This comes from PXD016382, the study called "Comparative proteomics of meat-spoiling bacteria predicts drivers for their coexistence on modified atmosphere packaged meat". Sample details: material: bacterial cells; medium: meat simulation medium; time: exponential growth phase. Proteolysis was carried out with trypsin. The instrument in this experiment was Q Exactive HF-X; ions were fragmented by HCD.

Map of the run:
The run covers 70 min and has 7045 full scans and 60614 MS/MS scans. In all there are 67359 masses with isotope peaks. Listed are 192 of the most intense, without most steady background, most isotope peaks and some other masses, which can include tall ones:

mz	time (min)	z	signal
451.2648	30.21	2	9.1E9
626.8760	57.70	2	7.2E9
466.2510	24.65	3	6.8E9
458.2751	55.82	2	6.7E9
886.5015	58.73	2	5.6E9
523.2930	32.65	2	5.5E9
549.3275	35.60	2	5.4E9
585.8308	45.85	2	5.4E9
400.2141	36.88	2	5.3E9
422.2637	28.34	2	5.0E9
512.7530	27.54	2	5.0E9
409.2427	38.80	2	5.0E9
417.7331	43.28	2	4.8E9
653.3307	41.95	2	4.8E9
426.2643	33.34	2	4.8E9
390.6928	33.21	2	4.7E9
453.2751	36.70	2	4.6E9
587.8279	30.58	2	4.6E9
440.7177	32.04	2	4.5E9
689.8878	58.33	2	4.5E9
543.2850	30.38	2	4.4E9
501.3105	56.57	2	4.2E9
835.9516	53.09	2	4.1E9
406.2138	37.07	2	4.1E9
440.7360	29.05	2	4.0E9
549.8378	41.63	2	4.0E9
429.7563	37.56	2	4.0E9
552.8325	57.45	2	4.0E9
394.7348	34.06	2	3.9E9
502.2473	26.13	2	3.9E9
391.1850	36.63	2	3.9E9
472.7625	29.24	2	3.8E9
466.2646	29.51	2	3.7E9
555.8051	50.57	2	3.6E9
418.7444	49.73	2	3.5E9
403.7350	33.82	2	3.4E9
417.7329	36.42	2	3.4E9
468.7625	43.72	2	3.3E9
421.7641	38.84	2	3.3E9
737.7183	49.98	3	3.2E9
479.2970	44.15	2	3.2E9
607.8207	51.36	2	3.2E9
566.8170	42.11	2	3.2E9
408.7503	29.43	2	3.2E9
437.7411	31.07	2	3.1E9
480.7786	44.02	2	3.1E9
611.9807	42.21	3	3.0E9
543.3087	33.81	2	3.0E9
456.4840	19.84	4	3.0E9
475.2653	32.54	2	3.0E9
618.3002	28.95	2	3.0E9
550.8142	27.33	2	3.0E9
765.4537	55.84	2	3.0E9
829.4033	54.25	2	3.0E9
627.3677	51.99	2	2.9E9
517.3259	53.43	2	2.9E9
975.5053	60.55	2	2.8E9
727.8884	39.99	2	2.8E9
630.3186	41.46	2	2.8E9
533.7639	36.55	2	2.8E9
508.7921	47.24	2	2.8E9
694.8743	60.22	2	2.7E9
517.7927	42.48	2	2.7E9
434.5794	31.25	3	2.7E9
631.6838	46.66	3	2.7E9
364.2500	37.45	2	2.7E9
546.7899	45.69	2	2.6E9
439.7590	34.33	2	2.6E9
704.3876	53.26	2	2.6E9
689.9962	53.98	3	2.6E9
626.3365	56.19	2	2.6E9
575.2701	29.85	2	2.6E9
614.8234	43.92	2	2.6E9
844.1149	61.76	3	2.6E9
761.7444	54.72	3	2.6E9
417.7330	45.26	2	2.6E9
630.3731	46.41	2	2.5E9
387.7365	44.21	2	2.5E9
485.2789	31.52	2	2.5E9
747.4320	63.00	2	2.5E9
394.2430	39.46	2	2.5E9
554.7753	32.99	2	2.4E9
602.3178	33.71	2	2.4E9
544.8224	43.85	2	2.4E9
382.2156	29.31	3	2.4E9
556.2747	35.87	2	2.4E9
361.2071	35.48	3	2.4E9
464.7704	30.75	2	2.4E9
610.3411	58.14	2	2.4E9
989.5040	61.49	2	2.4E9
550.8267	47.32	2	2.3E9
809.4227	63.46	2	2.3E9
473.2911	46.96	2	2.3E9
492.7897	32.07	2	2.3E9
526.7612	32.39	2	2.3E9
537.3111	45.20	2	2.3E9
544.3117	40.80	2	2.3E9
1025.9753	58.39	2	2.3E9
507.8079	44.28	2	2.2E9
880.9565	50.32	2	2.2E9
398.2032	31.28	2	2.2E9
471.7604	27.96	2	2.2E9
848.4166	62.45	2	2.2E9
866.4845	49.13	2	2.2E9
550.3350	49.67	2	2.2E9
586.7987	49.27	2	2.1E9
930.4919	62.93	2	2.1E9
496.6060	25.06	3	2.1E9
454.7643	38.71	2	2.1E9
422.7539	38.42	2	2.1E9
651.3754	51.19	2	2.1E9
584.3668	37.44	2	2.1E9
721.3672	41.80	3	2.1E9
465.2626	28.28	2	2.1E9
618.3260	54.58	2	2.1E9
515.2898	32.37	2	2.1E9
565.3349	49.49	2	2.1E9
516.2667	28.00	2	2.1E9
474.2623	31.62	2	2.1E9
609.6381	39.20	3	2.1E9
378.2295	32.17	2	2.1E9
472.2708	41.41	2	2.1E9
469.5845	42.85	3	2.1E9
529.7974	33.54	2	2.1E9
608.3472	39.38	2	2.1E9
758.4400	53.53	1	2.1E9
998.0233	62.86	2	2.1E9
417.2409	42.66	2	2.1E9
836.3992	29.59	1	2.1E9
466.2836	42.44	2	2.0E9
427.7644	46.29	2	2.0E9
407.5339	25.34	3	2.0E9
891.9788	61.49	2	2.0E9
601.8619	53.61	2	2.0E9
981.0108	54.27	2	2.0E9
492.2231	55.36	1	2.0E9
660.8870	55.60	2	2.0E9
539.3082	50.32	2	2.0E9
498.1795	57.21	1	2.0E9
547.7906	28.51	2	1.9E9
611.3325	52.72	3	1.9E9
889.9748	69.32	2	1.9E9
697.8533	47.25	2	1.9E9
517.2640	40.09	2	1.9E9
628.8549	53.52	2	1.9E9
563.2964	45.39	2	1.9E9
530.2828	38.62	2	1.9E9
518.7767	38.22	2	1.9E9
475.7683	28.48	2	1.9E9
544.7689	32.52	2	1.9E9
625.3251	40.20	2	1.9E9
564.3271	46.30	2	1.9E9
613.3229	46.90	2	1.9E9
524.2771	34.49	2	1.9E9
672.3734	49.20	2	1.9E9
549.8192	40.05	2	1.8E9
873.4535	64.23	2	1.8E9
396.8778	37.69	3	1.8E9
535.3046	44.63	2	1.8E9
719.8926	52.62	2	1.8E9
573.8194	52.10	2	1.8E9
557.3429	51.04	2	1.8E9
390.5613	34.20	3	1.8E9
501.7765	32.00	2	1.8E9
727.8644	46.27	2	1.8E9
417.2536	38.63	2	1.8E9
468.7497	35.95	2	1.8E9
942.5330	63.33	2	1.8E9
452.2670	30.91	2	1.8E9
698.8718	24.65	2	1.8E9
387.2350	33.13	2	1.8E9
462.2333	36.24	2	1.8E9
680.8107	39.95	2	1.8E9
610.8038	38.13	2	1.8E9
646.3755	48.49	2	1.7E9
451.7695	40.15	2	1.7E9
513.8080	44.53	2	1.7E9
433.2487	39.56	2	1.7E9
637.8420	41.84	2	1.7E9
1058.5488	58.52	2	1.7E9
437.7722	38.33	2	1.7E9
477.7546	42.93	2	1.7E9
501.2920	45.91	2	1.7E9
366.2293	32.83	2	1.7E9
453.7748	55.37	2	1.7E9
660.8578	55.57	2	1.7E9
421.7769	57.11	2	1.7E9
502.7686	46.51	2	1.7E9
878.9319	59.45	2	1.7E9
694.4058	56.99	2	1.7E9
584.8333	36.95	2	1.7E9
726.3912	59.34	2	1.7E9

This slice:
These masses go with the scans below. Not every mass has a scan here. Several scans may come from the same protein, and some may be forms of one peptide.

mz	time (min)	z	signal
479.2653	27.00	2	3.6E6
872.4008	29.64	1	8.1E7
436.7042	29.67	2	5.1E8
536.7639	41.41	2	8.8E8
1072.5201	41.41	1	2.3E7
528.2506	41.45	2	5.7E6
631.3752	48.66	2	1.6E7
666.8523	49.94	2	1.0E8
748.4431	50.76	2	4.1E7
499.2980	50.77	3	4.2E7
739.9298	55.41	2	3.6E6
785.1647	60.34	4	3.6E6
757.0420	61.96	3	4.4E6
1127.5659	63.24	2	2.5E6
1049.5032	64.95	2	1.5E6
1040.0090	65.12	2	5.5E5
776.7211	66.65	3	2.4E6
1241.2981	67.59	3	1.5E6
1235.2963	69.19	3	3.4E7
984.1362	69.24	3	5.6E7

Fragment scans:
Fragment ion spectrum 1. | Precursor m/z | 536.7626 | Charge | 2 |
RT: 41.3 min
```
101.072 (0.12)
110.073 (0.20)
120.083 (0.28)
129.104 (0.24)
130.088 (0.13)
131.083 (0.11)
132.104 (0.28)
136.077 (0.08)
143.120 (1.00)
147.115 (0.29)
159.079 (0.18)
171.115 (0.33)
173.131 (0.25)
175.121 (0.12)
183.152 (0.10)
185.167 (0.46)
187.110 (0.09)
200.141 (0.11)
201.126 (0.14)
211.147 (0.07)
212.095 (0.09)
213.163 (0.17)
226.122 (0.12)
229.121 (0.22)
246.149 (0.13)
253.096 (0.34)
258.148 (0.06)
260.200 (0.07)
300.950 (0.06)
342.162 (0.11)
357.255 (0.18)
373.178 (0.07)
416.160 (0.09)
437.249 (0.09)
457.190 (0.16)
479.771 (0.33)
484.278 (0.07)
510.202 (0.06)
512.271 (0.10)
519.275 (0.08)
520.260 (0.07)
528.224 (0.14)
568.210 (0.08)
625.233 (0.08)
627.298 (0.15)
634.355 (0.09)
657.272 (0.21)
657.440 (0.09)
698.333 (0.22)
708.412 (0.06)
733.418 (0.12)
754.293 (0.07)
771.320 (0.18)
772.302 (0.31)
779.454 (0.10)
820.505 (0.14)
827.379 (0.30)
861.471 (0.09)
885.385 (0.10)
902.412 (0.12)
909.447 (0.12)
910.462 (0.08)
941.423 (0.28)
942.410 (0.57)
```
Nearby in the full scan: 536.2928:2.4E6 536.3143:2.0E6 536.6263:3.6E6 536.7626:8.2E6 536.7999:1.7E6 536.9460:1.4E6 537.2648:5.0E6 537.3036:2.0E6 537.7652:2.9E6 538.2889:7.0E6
Interpretation: AVFGHDAENI
Match probability: 99%
Fragment matches: 143.120 is a2 | 171.115 is b2 | 827.379 is b8 | 120.083 is immonium F | 941.423 is b9 | 132.104 is y1 | 229.121 is y2-NH3 | 698.333 is b7 | 110.073 is immonium H | 457.190 is FGHD internal | 627.298 is b6 | 246.149 is y2 | 902.412 is y8 | 342.162 is FGH internal | 885.385 is y8-NH3 | 512.271 is b5

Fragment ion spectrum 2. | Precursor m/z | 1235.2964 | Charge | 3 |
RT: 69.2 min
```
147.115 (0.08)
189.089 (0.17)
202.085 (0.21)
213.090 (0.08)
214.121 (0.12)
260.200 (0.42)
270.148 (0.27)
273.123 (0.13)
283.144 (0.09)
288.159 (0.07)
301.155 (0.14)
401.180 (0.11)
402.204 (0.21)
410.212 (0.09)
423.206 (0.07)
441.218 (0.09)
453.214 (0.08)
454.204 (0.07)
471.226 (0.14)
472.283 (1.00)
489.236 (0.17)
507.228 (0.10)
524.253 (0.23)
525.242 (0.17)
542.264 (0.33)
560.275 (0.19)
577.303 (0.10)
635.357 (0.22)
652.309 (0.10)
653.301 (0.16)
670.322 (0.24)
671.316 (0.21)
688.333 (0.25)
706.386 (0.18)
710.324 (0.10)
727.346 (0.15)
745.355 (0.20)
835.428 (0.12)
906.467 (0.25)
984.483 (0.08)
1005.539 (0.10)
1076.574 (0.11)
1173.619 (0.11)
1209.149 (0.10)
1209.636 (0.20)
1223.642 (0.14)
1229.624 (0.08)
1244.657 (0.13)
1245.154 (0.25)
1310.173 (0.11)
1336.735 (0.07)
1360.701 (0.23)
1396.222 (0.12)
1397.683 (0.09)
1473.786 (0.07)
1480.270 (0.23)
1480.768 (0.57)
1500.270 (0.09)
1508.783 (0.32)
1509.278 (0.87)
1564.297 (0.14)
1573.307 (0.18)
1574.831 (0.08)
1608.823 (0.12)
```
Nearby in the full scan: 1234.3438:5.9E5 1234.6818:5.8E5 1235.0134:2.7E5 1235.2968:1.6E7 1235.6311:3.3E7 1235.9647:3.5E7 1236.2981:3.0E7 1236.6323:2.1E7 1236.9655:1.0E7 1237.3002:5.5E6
Interpretation: TSVNSAQGPAATMAASDQLSGALTHLFAVAEAYPDLK
Match probability: 99%
Fragment matches: 472.283 is y4 | 1509.278 is y30(2+) M+1 | 1480.768 is y29(2+) M+1 | 260.200 is y2 | 542.264 is b6-H2O | 1508.783 is y30(2+) | 270.148 is b3-H2O | 688.333 is b7 | 906.467 is y8 | 1245.154 is y24(2+) M+1 | 670.322 is b7-H2O | 1480.270 is y29(2+) | 1360.701 is y26(2+) | 202.085 is NS internal | 671.316 is b7-NH3 | 402.204 is b4 | 745.355 is b8 | 560.275 is b6 | 706.386 is y6 | 489.236 is b5 | 189.089 is b2 | 727.346 is b8-H2O | 301.155 is SVN internal | 1223.642 is y11 | 471.226 is b5-H2O | 1564.297 is y31-NH3(2+) | 1244.657 is y24(2+) | 273.123 is NSA internal | 214.121 is VN internal | 835.428 is y7 | 1396.222 is y27(2+) | 1076.574 is y10 | 401.180 is NSAQ internal | 1173.619 is y22(2+) | 1310.173 is y25(2+) | 1209.149 is y23(2+) | 1005.539 is y9 | 283.144 is QGP internal | 1500.270 is y30-NH3(2+) | 213.090 is PD internal | 1574.831 is y14 | 147.115 is y1 | 1229.624 is precursor-NH3(3+) | 984.483 is b11 | 1336.735 is y12 | 1473.786 is y13 | 288.159 is b3

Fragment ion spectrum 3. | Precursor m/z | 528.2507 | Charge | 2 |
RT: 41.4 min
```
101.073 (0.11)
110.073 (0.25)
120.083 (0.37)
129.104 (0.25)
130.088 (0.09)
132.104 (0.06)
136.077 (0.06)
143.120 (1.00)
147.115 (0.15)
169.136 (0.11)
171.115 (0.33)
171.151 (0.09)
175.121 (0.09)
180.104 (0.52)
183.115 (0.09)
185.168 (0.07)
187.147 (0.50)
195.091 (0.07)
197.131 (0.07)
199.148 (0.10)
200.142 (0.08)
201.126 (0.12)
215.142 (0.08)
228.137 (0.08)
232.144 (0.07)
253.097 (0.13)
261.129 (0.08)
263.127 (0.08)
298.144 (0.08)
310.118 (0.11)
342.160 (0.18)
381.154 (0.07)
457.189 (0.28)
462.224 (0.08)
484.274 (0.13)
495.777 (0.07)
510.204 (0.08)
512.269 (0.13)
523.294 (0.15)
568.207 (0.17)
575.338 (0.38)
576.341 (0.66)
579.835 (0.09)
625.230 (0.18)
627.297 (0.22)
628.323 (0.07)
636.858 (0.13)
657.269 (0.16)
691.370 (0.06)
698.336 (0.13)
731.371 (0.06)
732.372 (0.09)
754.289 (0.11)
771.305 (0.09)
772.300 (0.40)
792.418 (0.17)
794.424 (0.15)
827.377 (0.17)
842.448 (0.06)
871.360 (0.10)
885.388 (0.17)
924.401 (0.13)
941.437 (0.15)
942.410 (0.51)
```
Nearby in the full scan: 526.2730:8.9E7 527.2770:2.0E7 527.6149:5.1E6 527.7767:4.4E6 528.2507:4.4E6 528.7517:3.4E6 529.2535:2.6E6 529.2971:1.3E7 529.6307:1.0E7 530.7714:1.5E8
Against scan 1, the neutral mass is about 17.02 Da lighter. The peaks in common include scan 1's b2, b5, b6, b7, b8 and y1. Shifted by that mass: that scan's b9 to 924.401, y8 to 885.388.
Interpretation: AVFGHDAEN(-nh3)I
Match probability: 90%
Fragment matches: 143.120 is a2 | 120.083 is immonium F | 171.115 is b2 | 457.189 is FGHD internal | 110.073 is immonium H | 627.297 is b6 | 342.160 is FGH internal | 885.388 is y8 | 827.377 is b8 | 924.401 is b9 | 512.269 is b5 | 698.336 is b7 | 484.274 is a5 | 310.118 is GHD internal | 381.154 is GHDA internal | 132.104 is y1

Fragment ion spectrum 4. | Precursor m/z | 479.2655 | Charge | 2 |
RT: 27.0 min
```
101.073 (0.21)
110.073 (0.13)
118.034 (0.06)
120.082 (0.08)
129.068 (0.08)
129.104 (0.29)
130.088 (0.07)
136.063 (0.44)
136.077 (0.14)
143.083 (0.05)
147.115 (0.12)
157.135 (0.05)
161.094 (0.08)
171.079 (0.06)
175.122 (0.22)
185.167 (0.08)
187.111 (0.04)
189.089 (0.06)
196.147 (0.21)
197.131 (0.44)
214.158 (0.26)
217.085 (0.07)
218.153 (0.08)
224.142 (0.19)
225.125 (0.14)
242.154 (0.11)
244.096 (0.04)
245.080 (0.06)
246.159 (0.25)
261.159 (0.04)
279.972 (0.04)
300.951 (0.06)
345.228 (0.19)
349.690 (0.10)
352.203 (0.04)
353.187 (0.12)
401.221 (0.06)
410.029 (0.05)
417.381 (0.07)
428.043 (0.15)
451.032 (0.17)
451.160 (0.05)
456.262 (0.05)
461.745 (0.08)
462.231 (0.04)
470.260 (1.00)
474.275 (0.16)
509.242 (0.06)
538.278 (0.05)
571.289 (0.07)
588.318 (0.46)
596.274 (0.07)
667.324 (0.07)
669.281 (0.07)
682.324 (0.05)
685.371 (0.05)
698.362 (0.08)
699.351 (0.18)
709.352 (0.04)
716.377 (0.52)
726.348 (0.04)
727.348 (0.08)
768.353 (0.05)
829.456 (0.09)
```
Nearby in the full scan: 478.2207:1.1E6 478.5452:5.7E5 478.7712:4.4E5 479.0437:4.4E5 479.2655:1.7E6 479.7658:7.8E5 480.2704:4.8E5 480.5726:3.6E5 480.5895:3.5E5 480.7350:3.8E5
Interpretation: QLQNEVAR
Match probability: 99%
Fragment matches: 470.260 is precursor-H2O(2+) | 716.377 is y6 | 588.318 is y5 | 214.158 is a2 | 246.159 is y2 | 175.122 is y1 | 101.073 is a1 | 345.228 is y3 | 224.142 is b2-H2O | 699.351 is y6-NH3 | 474.275 is y4 | 225.125 is b2-NH3 | 353.187 is b3-NH3 | 242.154 is b2 | 349.690 is y6-H2O(2+) | 829.456 is y7 | 698.362 is y6-H2O | 571.289 is y5-NH3 | 596.274 is b5-NH3 | 456.262 is y4-H2O | 352.203 is b3-H2O | 244.096 is NE internal

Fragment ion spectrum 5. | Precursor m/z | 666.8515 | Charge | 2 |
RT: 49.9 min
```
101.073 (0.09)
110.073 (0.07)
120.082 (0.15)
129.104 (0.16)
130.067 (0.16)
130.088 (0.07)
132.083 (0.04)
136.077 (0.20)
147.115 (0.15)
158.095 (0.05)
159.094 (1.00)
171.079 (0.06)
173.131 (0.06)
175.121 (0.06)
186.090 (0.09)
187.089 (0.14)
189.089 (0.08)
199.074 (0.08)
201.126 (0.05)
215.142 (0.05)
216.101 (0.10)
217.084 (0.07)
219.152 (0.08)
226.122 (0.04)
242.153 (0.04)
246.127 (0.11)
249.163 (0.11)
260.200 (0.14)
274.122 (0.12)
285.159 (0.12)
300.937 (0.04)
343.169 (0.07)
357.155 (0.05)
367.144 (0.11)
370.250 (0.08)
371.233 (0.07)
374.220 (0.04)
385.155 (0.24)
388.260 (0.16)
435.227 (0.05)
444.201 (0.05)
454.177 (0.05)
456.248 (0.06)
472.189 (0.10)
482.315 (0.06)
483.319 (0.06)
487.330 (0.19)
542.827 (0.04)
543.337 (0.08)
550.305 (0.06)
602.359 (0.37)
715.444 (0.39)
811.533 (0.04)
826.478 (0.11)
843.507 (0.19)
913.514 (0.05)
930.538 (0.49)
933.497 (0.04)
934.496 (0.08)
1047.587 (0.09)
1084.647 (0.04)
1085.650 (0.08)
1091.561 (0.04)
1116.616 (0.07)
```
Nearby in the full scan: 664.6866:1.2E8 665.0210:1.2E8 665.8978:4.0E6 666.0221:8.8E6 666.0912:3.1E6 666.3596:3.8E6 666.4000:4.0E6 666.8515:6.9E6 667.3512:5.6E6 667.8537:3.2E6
Interpretation: ESWSQIDVQLK
Match probability: 99%
Fragment matches: 159.094 is immonium W | 930.538 is y8 | 715.444 is y6 | 602.359 is y5 | 385.155 is b3-H2O | 843.507 is y7 | 487.330 is y4 | 388.260 is y3 | 129.104 is y1-H2O | 147.115 is y1 | 260.200 is y2 | 274.122 is SW internal | 246.127 is SW-CO internal | 826.478 is y7-NH3 | 216.101 is SQ internal | 472.189 is b4-H2O | 101.073 is immonium Q | 189.089 is a2 | 370.250 is y3-H2O | 199.074 is b2-H2O | 371.233 is y3-NH3 | 1116.616 is y9 | 130.088 is y1-NH3 | 217.084 is b2 | 343.169 is DVQ internal | 550.305 is y9-NH3(2+) | 456.248 is QIDV internal | 913.514 is y8-NH3 | 242.153 is QI internal

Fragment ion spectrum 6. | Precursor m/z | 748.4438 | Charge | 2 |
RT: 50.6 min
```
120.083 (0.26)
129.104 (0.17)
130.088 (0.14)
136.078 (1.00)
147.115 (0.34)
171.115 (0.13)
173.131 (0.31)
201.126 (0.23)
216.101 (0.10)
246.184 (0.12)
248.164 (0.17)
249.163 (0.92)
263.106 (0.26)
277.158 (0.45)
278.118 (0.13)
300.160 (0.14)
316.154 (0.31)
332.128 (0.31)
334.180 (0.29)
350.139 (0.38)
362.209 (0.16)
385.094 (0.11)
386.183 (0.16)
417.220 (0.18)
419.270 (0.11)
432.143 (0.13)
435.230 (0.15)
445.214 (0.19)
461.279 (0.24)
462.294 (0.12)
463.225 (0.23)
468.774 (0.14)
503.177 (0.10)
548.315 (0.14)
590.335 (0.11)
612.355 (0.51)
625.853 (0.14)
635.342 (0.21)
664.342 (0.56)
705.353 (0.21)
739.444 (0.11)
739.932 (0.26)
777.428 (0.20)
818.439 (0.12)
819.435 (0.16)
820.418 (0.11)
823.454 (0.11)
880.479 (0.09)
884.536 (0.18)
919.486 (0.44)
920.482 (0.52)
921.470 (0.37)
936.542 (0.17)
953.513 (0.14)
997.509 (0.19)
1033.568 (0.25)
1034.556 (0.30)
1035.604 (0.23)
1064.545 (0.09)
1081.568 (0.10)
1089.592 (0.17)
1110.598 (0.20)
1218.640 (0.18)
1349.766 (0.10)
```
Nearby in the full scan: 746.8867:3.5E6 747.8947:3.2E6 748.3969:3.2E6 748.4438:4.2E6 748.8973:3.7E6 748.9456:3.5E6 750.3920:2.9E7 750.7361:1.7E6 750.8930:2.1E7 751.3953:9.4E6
Interpretation: RNDLIPNLVNTVK
Match probability: 99%
Fragment matches: 612.355 is b5 | 147.115 is y1 | 739.932 is precursor-NH3(2+) | 461.279 is y4 | 1035.604 is b9 | 884.536 is y8 | 936.542 is b8 | 129.104 is y1-H2O | 386.183 is b3 | 468.774 is b8(2+) | 130.088 is y1-NH3 | 625.853 is b11(2+) | 246.184 is y2 | 823.454 is b7 | 739.444 is precursor-H2O(2+) | 1349.766 is b12

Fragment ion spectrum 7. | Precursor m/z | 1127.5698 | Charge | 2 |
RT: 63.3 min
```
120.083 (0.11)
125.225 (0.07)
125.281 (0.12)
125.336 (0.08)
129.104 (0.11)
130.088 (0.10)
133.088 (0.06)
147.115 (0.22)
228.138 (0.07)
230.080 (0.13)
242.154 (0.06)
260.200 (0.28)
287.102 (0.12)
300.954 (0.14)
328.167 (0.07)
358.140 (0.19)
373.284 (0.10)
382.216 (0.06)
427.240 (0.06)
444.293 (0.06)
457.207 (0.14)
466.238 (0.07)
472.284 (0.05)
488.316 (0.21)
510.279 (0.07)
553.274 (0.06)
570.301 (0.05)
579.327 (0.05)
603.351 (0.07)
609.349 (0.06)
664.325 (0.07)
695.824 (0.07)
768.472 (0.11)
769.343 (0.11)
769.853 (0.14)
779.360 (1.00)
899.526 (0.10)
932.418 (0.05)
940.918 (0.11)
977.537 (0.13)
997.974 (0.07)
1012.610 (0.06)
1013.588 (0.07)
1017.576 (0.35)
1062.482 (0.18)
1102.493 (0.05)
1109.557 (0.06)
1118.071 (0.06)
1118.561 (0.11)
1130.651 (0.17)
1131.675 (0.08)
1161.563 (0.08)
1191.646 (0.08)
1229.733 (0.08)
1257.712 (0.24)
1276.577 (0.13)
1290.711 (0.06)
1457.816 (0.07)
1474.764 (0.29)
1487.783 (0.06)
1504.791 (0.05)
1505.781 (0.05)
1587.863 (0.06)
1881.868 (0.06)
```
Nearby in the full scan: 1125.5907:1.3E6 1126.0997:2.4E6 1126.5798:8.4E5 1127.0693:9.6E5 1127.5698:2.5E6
Interpretation: RMGVGYDPADVDNFLDDIIK with an M+1 precursor
Match probability: 90%
Fragment matches: 779.360 is b7 | 1474.764 is y13 | 260.200 is y2 | 147.115 is y1 | 488.316 is y4 | 1062.482 is b10 | 230.080 is DN internal | 977.537 is y8 | 1276.577 is b12 | 129.104 is y1-H2O | 940.918 is b17(2+) | 769.343 is b14(2+) | 120.083 is immonium F | 1118.561 is precursor-NH3(2+) | 373.284 is y3 | 130.088 is y1-NH3 | 1191.646 is y10 | 1161.563 is b11 | 603.351 is y5 | 695.824 is b13(2+) | 664.325 is b6 | 1118.071 is precursor-H2O(2+) | 932.418 is b17-NH3(2+)

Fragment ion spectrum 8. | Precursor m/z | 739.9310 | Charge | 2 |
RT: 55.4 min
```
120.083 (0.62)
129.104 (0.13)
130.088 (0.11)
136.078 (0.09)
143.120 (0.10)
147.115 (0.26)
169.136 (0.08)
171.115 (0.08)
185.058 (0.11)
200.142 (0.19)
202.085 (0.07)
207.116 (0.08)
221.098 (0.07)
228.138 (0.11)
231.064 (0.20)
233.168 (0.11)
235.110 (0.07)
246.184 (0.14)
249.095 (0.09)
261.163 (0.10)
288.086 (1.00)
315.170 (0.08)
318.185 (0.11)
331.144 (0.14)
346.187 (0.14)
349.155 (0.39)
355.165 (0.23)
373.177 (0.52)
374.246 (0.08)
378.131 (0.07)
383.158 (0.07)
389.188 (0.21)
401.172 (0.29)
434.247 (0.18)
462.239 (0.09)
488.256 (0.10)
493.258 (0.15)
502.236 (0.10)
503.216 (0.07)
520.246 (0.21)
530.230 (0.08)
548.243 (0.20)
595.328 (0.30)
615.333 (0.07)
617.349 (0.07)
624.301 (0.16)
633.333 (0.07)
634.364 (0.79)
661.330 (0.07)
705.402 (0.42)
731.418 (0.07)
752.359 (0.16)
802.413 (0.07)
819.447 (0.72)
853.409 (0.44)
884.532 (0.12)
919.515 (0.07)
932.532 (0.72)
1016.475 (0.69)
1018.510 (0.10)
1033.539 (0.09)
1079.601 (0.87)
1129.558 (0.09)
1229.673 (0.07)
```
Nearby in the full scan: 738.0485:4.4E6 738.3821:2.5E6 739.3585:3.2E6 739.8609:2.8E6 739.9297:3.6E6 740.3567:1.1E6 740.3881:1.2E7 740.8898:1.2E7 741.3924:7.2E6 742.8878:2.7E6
Interpretation: RN(-nh3)DLIPNLVNTVK
Match probability: 35%
Could also be: another sequence or form - 65%
Fragment matches: 595.328 is b5 | 147.115 is y1 | 246.184 is y2 | 129.104 is y1-H2O | 884.532 is y8 | 130.088 is y1-NH3 | 919.515 is b8 | 731.418 is precursor-NH3(2+)

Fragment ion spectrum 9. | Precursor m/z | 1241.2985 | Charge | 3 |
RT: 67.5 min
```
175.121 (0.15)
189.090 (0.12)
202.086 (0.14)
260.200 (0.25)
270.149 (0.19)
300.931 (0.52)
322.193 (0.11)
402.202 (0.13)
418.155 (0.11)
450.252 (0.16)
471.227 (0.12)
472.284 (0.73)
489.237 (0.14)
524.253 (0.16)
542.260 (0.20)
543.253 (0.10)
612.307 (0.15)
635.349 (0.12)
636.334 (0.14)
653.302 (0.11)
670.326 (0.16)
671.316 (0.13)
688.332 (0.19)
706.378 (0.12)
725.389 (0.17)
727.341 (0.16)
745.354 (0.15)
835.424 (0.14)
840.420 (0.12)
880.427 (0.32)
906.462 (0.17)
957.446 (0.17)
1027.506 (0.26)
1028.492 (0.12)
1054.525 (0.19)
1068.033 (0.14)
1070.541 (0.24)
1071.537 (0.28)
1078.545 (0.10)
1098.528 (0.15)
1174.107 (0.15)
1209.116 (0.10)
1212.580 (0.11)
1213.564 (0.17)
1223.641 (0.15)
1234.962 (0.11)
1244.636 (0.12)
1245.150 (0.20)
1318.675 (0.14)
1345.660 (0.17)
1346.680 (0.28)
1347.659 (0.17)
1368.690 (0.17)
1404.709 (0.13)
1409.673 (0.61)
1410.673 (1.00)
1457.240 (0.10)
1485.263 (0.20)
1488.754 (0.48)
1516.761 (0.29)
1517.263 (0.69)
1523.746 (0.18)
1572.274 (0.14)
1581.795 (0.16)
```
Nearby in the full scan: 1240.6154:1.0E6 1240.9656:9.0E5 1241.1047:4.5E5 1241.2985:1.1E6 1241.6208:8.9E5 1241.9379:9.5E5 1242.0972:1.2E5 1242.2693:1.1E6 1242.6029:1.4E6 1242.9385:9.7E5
Interpretation: TSVNSAQGPAATM(ox)AASDQ(deam)LSGALTHLFAVAEAYPDLK with an M+1 precursor
Match probability: 60%
Could also be: TSVNSAQGPAATM(ox)AASDQLSGALTHLFAVAEAYPDLK with an M+2 precursor - 30%
Deamidation and a 13C precursor both add about 1 Da.
Fragment matches, taking the likeliest candidate: 472.284 is y4 | 1517.263 is y30(2+) | 1488.754 is y29(2+) | 260.200 is y2 | 1245.150 is y24(2+) | 542.260 is b6-H2O | 1485.263 is y30-CH4SO(2+) | 688.332 is b7 | 270.149 is b3-H2O | 906.462 is y8 | 670.326 is b7-H2O | 727.341 is b8-H2O | 1223.641 is y11 | 1174.107 is y22(2+) | 745.354 is b8 | 835.424 is y7 | 1318.675 is y25(2+) | 489.237 is b5 | 1572.274 is y31-H2O(2+) | 1404.709 is y27(2+) | 671.316 is b7-NH3 | 402.202 is b4 | 706.378 is y6 | 471.227 is b5-H2O | 189.090 is b2 | 635.349 is y5 | 1234.962 is precursor-H2O(3+) | 543.253 is b6-NH3

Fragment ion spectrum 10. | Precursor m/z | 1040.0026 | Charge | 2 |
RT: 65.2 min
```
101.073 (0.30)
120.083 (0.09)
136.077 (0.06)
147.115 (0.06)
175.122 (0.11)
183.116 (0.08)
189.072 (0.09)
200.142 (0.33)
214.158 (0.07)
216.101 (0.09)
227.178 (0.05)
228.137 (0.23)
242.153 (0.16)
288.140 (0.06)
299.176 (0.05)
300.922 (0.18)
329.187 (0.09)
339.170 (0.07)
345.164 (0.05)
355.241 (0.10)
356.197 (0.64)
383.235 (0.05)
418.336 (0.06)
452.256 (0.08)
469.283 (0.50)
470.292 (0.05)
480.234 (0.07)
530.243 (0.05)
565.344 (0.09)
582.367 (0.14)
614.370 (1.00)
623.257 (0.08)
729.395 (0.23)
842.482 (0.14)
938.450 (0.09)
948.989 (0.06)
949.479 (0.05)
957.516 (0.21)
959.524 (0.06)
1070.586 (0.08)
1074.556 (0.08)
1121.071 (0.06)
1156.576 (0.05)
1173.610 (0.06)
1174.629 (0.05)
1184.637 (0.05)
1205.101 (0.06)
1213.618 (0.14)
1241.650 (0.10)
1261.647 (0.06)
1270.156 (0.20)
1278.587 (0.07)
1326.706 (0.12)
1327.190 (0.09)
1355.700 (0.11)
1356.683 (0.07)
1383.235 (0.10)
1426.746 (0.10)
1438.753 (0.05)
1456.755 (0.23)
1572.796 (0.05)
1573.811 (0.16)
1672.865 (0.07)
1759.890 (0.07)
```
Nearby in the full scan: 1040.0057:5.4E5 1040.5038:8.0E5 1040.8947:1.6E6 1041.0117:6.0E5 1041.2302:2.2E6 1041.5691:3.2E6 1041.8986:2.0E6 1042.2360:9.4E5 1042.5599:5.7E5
Interpretation: MGVGYDPADVDNFLDD(-h2o)IIK
Match probability: 20%
Could also be: MGVGYDPADVDNFLD(-h2o)DIIK - 20%; another sequence or form - 60%
These differ only in where the modification sits.
Fragment matches, taking the likeliest candidate: 1456.755 is y13 | 189.072 is b2 | 120.083 is immonium F | 623.257 is b6 | 1074.556 is y9 | 288.140 is b3 | 1173.610 is y10 | 147.115 is y1 | 959.524 is y8 | 136.077 is immonium Y | 345.164 is b4 | 1438.753 is y13-H2O

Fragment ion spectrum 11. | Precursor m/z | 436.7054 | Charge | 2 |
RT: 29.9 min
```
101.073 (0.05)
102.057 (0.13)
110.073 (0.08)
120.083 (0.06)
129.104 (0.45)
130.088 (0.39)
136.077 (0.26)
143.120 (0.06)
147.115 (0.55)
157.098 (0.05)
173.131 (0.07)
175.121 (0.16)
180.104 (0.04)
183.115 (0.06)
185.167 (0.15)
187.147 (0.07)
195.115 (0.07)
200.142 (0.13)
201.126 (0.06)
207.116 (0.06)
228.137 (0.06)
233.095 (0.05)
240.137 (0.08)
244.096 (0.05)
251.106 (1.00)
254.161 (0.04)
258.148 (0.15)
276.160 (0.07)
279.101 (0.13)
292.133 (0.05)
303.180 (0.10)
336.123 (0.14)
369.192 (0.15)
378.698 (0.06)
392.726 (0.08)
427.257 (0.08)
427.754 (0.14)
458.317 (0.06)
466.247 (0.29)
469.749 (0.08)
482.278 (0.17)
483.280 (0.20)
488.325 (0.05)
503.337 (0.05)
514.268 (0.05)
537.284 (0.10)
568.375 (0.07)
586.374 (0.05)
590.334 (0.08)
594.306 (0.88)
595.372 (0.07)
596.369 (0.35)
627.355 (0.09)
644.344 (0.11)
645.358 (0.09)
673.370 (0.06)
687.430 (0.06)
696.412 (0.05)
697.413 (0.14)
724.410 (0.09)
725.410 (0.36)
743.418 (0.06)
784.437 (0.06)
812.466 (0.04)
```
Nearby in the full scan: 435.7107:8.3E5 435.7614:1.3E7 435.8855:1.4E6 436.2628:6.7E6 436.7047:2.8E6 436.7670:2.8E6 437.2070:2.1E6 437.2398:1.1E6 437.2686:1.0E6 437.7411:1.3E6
Interpretation: DYGAYAGR
Match probability: 98%
Fragment matches: 251.106 is a2 | 594.306 is y6 | 466.247 is y4 | 136.077 is immonium Y | 175.121 is y1 | 336.123 is b3 | 279.101 is b2 | 537.284 is y5 | 303.180 is y3 | 292.133 is YGA internal

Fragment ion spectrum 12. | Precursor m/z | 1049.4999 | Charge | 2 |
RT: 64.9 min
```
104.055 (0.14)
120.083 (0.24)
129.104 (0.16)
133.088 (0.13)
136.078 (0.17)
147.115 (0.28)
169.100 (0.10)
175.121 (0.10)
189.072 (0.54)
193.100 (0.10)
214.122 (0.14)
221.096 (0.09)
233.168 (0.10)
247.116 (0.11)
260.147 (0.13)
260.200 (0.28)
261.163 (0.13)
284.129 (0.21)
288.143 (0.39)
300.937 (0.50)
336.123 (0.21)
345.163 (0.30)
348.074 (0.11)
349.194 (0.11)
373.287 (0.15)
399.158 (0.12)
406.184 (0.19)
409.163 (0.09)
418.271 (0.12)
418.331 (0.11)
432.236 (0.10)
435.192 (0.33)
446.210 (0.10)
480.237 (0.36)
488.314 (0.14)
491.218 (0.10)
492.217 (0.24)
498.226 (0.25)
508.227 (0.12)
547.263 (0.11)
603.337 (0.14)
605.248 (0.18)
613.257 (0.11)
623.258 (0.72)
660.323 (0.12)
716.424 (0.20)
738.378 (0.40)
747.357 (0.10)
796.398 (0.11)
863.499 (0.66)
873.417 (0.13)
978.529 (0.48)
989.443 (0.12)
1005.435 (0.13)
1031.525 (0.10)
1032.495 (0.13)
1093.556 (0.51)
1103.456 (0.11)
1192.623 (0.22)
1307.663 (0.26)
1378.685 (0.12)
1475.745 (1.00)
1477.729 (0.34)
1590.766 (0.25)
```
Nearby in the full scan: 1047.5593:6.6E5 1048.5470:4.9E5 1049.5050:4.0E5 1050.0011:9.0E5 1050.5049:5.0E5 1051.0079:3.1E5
Interpretation: MGVGYDPADVDN(deam)FLDDIIK
Match probability: 99%
Fragment matches: 1475.745 is y13 | 623.258 is b6 | 863.499 is y7 | 189.072 is b2 | 1093.556 is y9 | 978.529 is y8 | 738.378 is y13(2+) | 288.143 is b3 | 480.237 is a5 | 435.192 is VGYD internal | 345.163 is b4 | 147.115 is y1 | 260.200 is y2 | 1307.663 is y11 | 1590.766 is y14 | 498.226 is PADVD internal | 120.083 is immonium F | 1192.623 is y10 | 336.123 is GYD internal | 284.129 is DPA internal | 716.424 is y6 | 605.248 is b6-H2O | 136.078 is immonium Y | 129.104 is y1-H2O | 373.287 is y3 | 214.122 is GVG internal | 603.337 is y5 | 488.314 is y4 | 104.055 is immonium M | 1005.435 is b10 | 260.147 is a3 | 261.163 is FL internal | 508.227 is b5 | 1378.685 is y12 | 399.158 is DPAD internal | 613.257 is PADVDN(deam) internal | 193.100 is GY-CO internal | 491.218 is DN(deam)FL internal | 233.168 is FL-CO internal | 169.100 is PA internal | 221.096 is GY internal

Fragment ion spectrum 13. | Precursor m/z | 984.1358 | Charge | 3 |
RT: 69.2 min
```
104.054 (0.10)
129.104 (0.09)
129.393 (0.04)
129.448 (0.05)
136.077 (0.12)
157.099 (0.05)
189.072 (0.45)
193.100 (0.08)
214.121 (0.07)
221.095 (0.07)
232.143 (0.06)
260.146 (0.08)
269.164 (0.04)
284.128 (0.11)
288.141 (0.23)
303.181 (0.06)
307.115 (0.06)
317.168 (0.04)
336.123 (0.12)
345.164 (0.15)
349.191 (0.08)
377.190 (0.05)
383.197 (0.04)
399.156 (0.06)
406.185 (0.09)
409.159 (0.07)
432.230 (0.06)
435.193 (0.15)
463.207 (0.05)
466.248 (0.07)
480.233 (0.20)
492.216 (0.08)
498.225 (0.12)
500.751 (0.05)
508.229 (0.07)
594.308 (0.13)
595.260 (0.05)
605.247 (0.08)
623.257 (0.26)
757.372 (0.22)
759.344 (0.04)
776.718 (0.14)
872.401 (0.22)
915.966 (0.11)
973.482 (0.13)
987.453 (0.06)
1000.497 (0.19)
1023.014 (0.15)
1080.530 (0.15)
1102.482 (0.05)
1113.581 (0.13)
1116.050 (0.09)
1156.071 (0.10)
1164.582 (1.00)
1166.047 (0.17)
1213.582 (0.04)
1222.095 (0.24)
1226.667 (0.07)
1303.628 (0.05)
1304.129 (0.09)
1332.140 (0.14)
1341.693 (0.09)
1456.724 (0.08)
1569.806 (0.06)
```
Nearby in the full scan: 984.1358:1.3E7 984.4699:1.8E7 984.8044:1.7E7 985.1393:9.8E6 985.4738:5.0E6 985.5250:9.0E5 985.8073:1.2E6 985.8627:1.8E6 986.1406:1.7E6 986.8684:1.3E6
Against scan 11, this peptide measures about 2077.99 Da heavier. Shared peaks include that scan's y3, y4 and y6.
Interpretation: MGVGYDPADVDNFLDDIIKDYGAYAGR
Match probability: 99%
Fragment matches: 1164.582 is y21(2+) | 189.072 is b2 | 623.257 is b6 | 1222.095 is y22(2+) | 288.141 is b3 | 872.401 is y8 | 757.372 is y7 | 480.233 is a5 | 1000.497 is y9 | 345.164 is b4 | 1023.014 is y18(2+) | 435.193 is VGYD internal | 1080.530 is y19(2+) | 1332.140 is y24(2+) | 1113.581 is y10 | 594.308 is y6 | 973.482 is y17(2+) | 336.123 is GYD internal | 136.077 is immonium Y | 498.225 is PADVD internal | 284.128 is DPA internal | 915.966 is y16(2+) | 104.054 is immonium M | 1156.071 is y21-NH3(2+) | 1304.129 is y23(2+) M+1 | 1116.050 is y20(2+) | 129.104 is GV-CO internal | 1341.693 is y12 | 1456.724 is y13 | 193.100 is GY-CO internal | 605.247 is b6-H2O | 260.146 is a3 | 1226.667 is y11 | 508.229 is b5 | 214.121 is GVG internal | 221.095 is GY internal | 466.248 is y4 | 303.181 is y3 | 232.143 is y2 | 1569.806 is y14 | 399.156 is DPAD internal | 500.751 is y9(2+) | 1303.628 is y23(2+) | 157.099 is GV internal | 595.260 is a6 | 383.197 is PADV internal | 1213.582 is y22-NH3(2+) | 317.168 is a4

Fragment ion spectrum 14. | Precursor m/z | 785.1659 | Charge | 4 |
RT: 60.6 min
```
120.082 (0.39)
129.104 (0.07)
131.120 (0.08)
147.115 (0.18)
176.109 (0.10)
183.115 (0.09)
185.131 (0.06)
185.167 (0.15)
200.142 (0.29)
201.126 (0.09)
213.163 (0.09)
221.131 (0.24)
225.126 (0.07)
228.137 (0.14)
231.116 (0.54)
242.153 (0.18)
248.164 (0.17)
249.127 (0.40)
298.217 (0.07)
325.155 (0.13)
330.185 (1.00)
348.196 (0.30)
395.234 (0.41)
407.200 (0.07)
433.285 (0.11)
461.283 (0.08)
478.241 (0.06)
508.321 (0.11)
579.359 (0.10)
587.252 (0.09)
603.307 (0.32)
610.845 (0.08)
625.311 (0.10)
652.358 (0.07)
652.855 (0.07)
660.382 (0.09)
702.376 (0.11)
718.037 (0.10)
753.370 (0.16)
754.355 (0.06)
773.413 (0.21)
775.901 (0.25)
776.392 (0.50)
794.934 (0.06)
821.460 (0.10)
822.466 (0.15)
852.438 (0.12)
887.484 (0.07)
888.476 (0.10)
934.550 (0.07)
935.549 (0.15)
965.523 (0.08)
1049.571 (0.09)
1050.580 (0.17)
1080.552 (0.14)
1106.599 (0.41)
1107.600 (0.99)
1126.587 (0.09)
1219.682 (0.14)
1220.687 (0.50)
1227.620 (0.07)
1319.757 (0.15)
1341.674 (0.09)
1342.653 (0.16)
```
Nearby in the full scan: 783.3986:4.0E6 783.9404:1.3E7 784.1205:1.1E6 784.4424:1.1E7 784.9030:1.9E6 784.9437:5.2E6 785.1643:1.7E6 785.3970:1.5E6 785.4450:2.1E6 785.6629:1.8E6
Interpretation: LQSFPSNIIAGIHHFEPSEFIAVPETEK
Match probability: 60%
Could also be: another sequence or form - 40%
Fragment matches: 120.082 is immonium F | 603.307 is y5 | 773.413 is y7 | 147.115 is y1 | 242.153 is b2 | 702.376 is y6 | 225.126 is b2-NH3 | 129.104 is y1-H2O
Further peaks fit a co-eluting peptide: FTVLGDLNQAIFTK (2+, m/z 783.94): 248.164 is y2 | 249.127 is b2 | 348.196 is b3 | 395.234 is y3 | 461.283 is b4 | 508.321 is y4 | 579.359 is y5 | 821.460 is y7 | 934.550 is y8 | 1049.571 is y9 | 1106.599 is y10 | 1219.682 is y11

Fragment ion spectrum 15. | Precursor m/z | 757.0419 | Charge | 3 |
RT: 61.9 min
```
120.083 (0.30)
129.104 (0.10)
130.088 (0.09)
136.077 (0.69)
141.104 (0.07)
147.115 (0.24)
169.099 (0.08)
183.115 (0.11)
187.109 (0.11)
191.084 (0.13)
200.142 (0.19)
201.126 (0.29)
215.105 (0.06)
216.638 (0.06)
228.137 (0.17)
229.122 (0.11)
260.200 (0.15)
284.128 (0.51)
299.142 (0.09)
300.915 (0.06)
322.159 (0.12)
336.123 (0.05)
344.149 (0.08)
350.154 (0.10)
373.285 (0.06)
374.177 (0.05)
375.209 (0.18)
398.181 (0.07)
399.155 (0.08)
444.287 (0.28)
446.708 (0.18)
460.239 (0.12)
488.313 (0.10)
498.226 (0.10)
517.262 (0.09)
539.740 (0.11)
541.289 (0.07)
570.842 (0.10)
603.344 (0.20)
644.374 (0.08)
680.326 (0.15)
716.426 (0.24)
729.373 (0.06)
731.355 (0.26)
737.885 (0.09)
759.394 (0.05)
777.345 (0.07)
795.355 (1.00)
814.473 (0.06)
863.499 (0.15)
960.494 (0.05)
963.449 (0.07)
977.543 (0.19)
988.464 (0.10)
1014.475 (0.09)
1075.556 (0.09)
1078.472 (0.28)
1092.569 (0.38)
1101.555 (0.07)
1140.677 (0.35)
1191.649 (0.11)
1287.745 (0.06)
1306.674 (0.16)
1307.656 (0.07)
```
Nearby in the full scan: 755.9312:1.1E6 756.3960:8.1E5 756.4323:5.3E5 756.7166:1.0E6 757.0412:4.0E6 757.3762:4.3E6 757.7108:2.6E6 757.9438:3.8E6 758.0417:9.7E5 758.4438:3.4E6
Against scan 12, the neutral mass is about 171.12 Da heavier. The peaks in common include scan 12's y1, y2, y3, y4, y5, y6 and y7.
Interpretation: RM(ox)GVGYDPADVDNFLDDIIK
Match probability: 99%
Fragment matches: 795.355 is b7 | 136.077 is immonium Y | 284.128 is DPA internal | 1092.569 is y9 | 120.083 is immonium F | 201.126 is LD-CO internal | 1078.472 is b10 | 731.355 is b7-CH4SO | 147.115 is y1 | 716.426 is y6 | 603.344 is y5 | 977.543 is y8 | 375.209 is NFL internal | 446.708 is b8(2+) | 1306.674 is y11 | 680.326 is b6 | 863.499 is y7 | 260.200 is y2 | 460.239 is b4 | 539.740 is b10(2+) | 1191.649 is y10 | 187.109 is DV-CO internal | 229.122 is LD internal | 498.226 is PADVD internal | 129.104 is y1-H2O | 488.313 is y4 | 737.885 is y13(2+) | 130.088 is y1-NH3 | 1014.475 is b10-CH4SO | 517.262 is b5 | 344.149 is LDD internal | 399.155 is DPAD internal | 169.099 is PA internal | 398.181 is b7(2+) | 777.345 is b14(2+) | 963.449 is b9 | 141.104 is PA-CO internal | 729.373 is y13-NH3(2+) | 215.105 is DV internal | 373.285 is y3 | 336.123 is GYD internal

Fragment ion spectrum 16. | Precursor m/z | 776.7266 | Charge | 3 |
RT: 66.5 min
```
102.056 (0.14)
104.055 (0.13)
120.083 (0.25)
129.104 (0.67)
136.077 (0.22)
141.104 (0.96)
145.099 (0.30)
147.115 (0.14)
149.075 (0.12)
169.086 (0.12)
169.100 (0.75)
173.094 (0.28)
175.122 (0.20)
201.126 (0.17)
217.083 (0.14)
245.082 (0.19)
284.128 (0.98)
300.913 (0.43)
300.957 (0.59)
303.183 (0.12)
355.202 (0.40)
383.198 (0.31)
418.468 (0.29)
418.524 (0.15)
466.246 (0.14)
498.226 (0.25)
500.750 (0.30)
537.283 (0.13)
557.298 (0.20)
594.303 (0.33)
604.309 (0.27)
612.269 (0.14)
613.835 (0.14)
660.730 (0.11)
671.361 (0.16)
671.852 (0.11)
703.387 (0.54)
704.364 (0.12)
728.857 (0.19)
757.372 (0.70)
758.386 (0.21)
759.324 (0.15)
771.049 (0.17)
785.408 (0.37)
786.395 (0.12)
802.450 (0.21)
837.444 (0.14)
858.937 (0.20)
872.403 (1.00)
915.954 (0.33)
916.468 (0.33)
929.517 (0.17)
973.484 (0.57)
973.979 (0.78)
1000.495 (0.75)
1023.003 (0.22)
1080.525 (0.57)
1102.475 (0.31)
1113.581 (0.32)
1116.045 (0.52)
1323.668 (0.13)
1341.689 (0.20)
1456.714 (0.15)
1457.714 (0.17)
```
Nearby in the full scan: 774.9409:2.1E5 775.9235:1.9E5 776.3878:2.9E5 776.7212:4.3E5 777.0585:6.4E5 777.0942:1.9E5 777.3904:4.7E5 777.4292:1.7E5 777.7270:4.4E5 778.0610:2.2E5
Compared with scan 13, the neutral mass is about 622.23 Da lighter. Recurring here: scan 13's y9(2+), y10, y12, y16(2+), y17(2+), y18(2+), y19(2+) and y20(2+).
Interpretation: PADVDNFLDDIIKDYGAYAGR
Match probability: 90%
Fragment matches: 872.403 is b8 | 284.128 is b3 | 141.104 is a2 | 973.979 is y17(2+) M+1 | 169.100 is b2 | 1000.495 is y9 | 757.372 is y7 | 1080.525 is y19(2+) | 973.484 is y17(2+) | 1116.045 is y20(2+) | 355.202 is a4 | 785.408 is y14(2+) | 594.303 is y6 | 915.954 is y16(2+) | 1113.581 is y10 | 383.198 is b4 | 1102.475 is b10 | 500.750 is y9(2+) | 498.226 is b5 | 120.083 is immonium F | 136.077 is immonium Y | 1023.003 is y18(2+) | 557.298 is y10(2+) | 858.937 is y15(2+) | 175.122 is y1 | 1341.689 is y12 | 728.857 is y13(2+) | 771.049 is precursor-NH3(3+) | 1457.714 is b13 M+1 | 671.361 is y12(2+) | 1456.714 is b13 | 759.324 is b7 | 466.246 is y4 | 612.269 is b6 | 613.835 is y11(2+) | 537.283 is y5 | 1323.668 is y12-H2O | 303.183 is y3 | 786.395 is b14(2+)

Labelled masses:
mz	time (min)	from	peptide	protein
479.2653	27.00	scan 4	QLQNEVAR	Cell division protein GpsB, coordinates the switch between cylindrical and septal cell wall synthesis by re-localization of PBP1 (A0ABP2B4G4)
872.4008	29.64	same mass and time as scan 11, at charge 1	DYGAYAGR	Cell division protein GpsB, coordinates the switch between cylindrical and septal cell wall synthesis by re-localization of PBP1 (A0ABP2B4G4)
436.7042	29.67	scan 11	DYGAYAGR	Cell division protein GpsB, coordinates the switch between cylindrical and septal cell wall synthesis by re-localization of PBP1 (A0ABP2B4G4)
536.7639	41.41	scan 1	AVFGHDAENI	Cell division protein GpsB, coordinates the switch between cylindrical and septal cell wall synthesis by re-localization of PBP1 (A0ABP2B4G4)
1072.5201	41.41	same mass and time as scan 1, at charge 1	AVFGHDAENI	Cell division protein GpsB, coordinates the switch between cylindrical and septal cell wall synthesis by re-localization of PBP1 (A0ABP2B4G4)
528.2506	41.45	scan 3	AVFGHDAEN(-nh3)I	Cell division protein GpsB, coordinates the switch between cylindrical and septal cell wall synthesis by re-localization of PBP1 (A0ABP2B4G4)
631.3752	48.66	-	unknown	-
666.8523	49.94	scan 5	ESWSQIDVQLK	LemA family protein (A0A9Q3SZP7)
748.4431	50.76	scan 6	RNDLIPNLVNTVK	LemA family protein (A0A9Q3SZP7)
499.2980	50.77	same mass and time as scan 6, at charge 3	RNDLIPNLVNTVK	LemA family protein (A0A9Q3SZP7)
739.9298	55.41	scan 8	RN(-nh3)DLIPNLVNTVK (only a guess)	LemA family protein (A0A9Q3SZP7), if the peptide is right
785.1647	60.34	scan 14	LQSFPSNIIAGIHHFEPSEFIAVPETEK (uncertain)	LemA family protein (A0A9Q3SZP7), if the peptide is right
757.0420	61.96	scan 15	RM(ox)GVGYDPADVDNFLDDIIK	Cell division protein GpsB, coordinates the switch between cylindrical and septal cell wall synthesis by re-localization of PBP1 (A0ABP2B4G4)
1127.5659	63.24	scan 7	RMGVGYDPADVDNFLDDIIK with an M+1 precursor	Cell division protein GpsB, coordinates the switch between cylindrical and septal cell wall synthesis by re-localization of PBP1 (A0ABP2B4G4)
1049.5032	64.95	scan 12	MGVGYDPADVDN(deam)FLDDIIK	Cell division protein GpsB, coordinates the switch between cylindrical and septal cell wall synthesis by re-localization of PBP1 (A0ABP2B4G4)
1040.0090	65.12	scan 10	MGVGYDPADVDNFLDD(-h2o)IIK (only a guess)	Cell division protein GpsB, coordinates the switch between cylindrical and septal cell wall synthesis by re-localization of PBP1 (A0ABP2B4G4), if the peptide is right
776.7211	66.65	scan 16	PADVDNFLDDIIKDYGAYAGR	Cell division protein GpsB, coordinates the switch between cylindrical and septal cell wall synthesis by re-localization of PBP1 (A0ABP2B4G4)
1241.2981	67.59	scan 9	TSVNSAQGPAATM(ox)AASDQ(deam)LSGALTHLFAVAEAYPDLK with an M+1 precursor (uncertain)	LemA family protein (A0A9Q3SZP7)
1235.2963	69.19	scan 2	TSVNSAQGPAATMAASDQLSGALTHLFAVAEAYPDLK	LemA family protein (A0A9Q3SZP7)
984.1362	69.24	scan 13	MGVGYDPADVDNFLDDIIKDYGAYAGR	Cell division protein GpsB, coordinates the switch between cylindrical and septal cell wall synthesis by re-localization of PBP1 (A0ABP2B4G4)

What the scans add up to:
- Scans 1, 3, 4, 7, 11, 12, 13, 15 and 16: 7 peptides of Cell division protein GpsB, coordinates the switch between cylindrical and septal cell wall synthesis by re-localization of PBP1 (C122C_1836, A0ABP2B4G4). These scans cover residues 20-47, 50-57 and 120-129 of its 129 residues. Scan 10 may belong here too.
- Scans 2, 5, 6 and 9: 3 peptides of LemA family protein (C122C_1844, A0A9Q3SZP7). These scans cover residues 33-43, 45-57 and 75-111 of its 182 residues. Scans 8 and 14 may belong here too.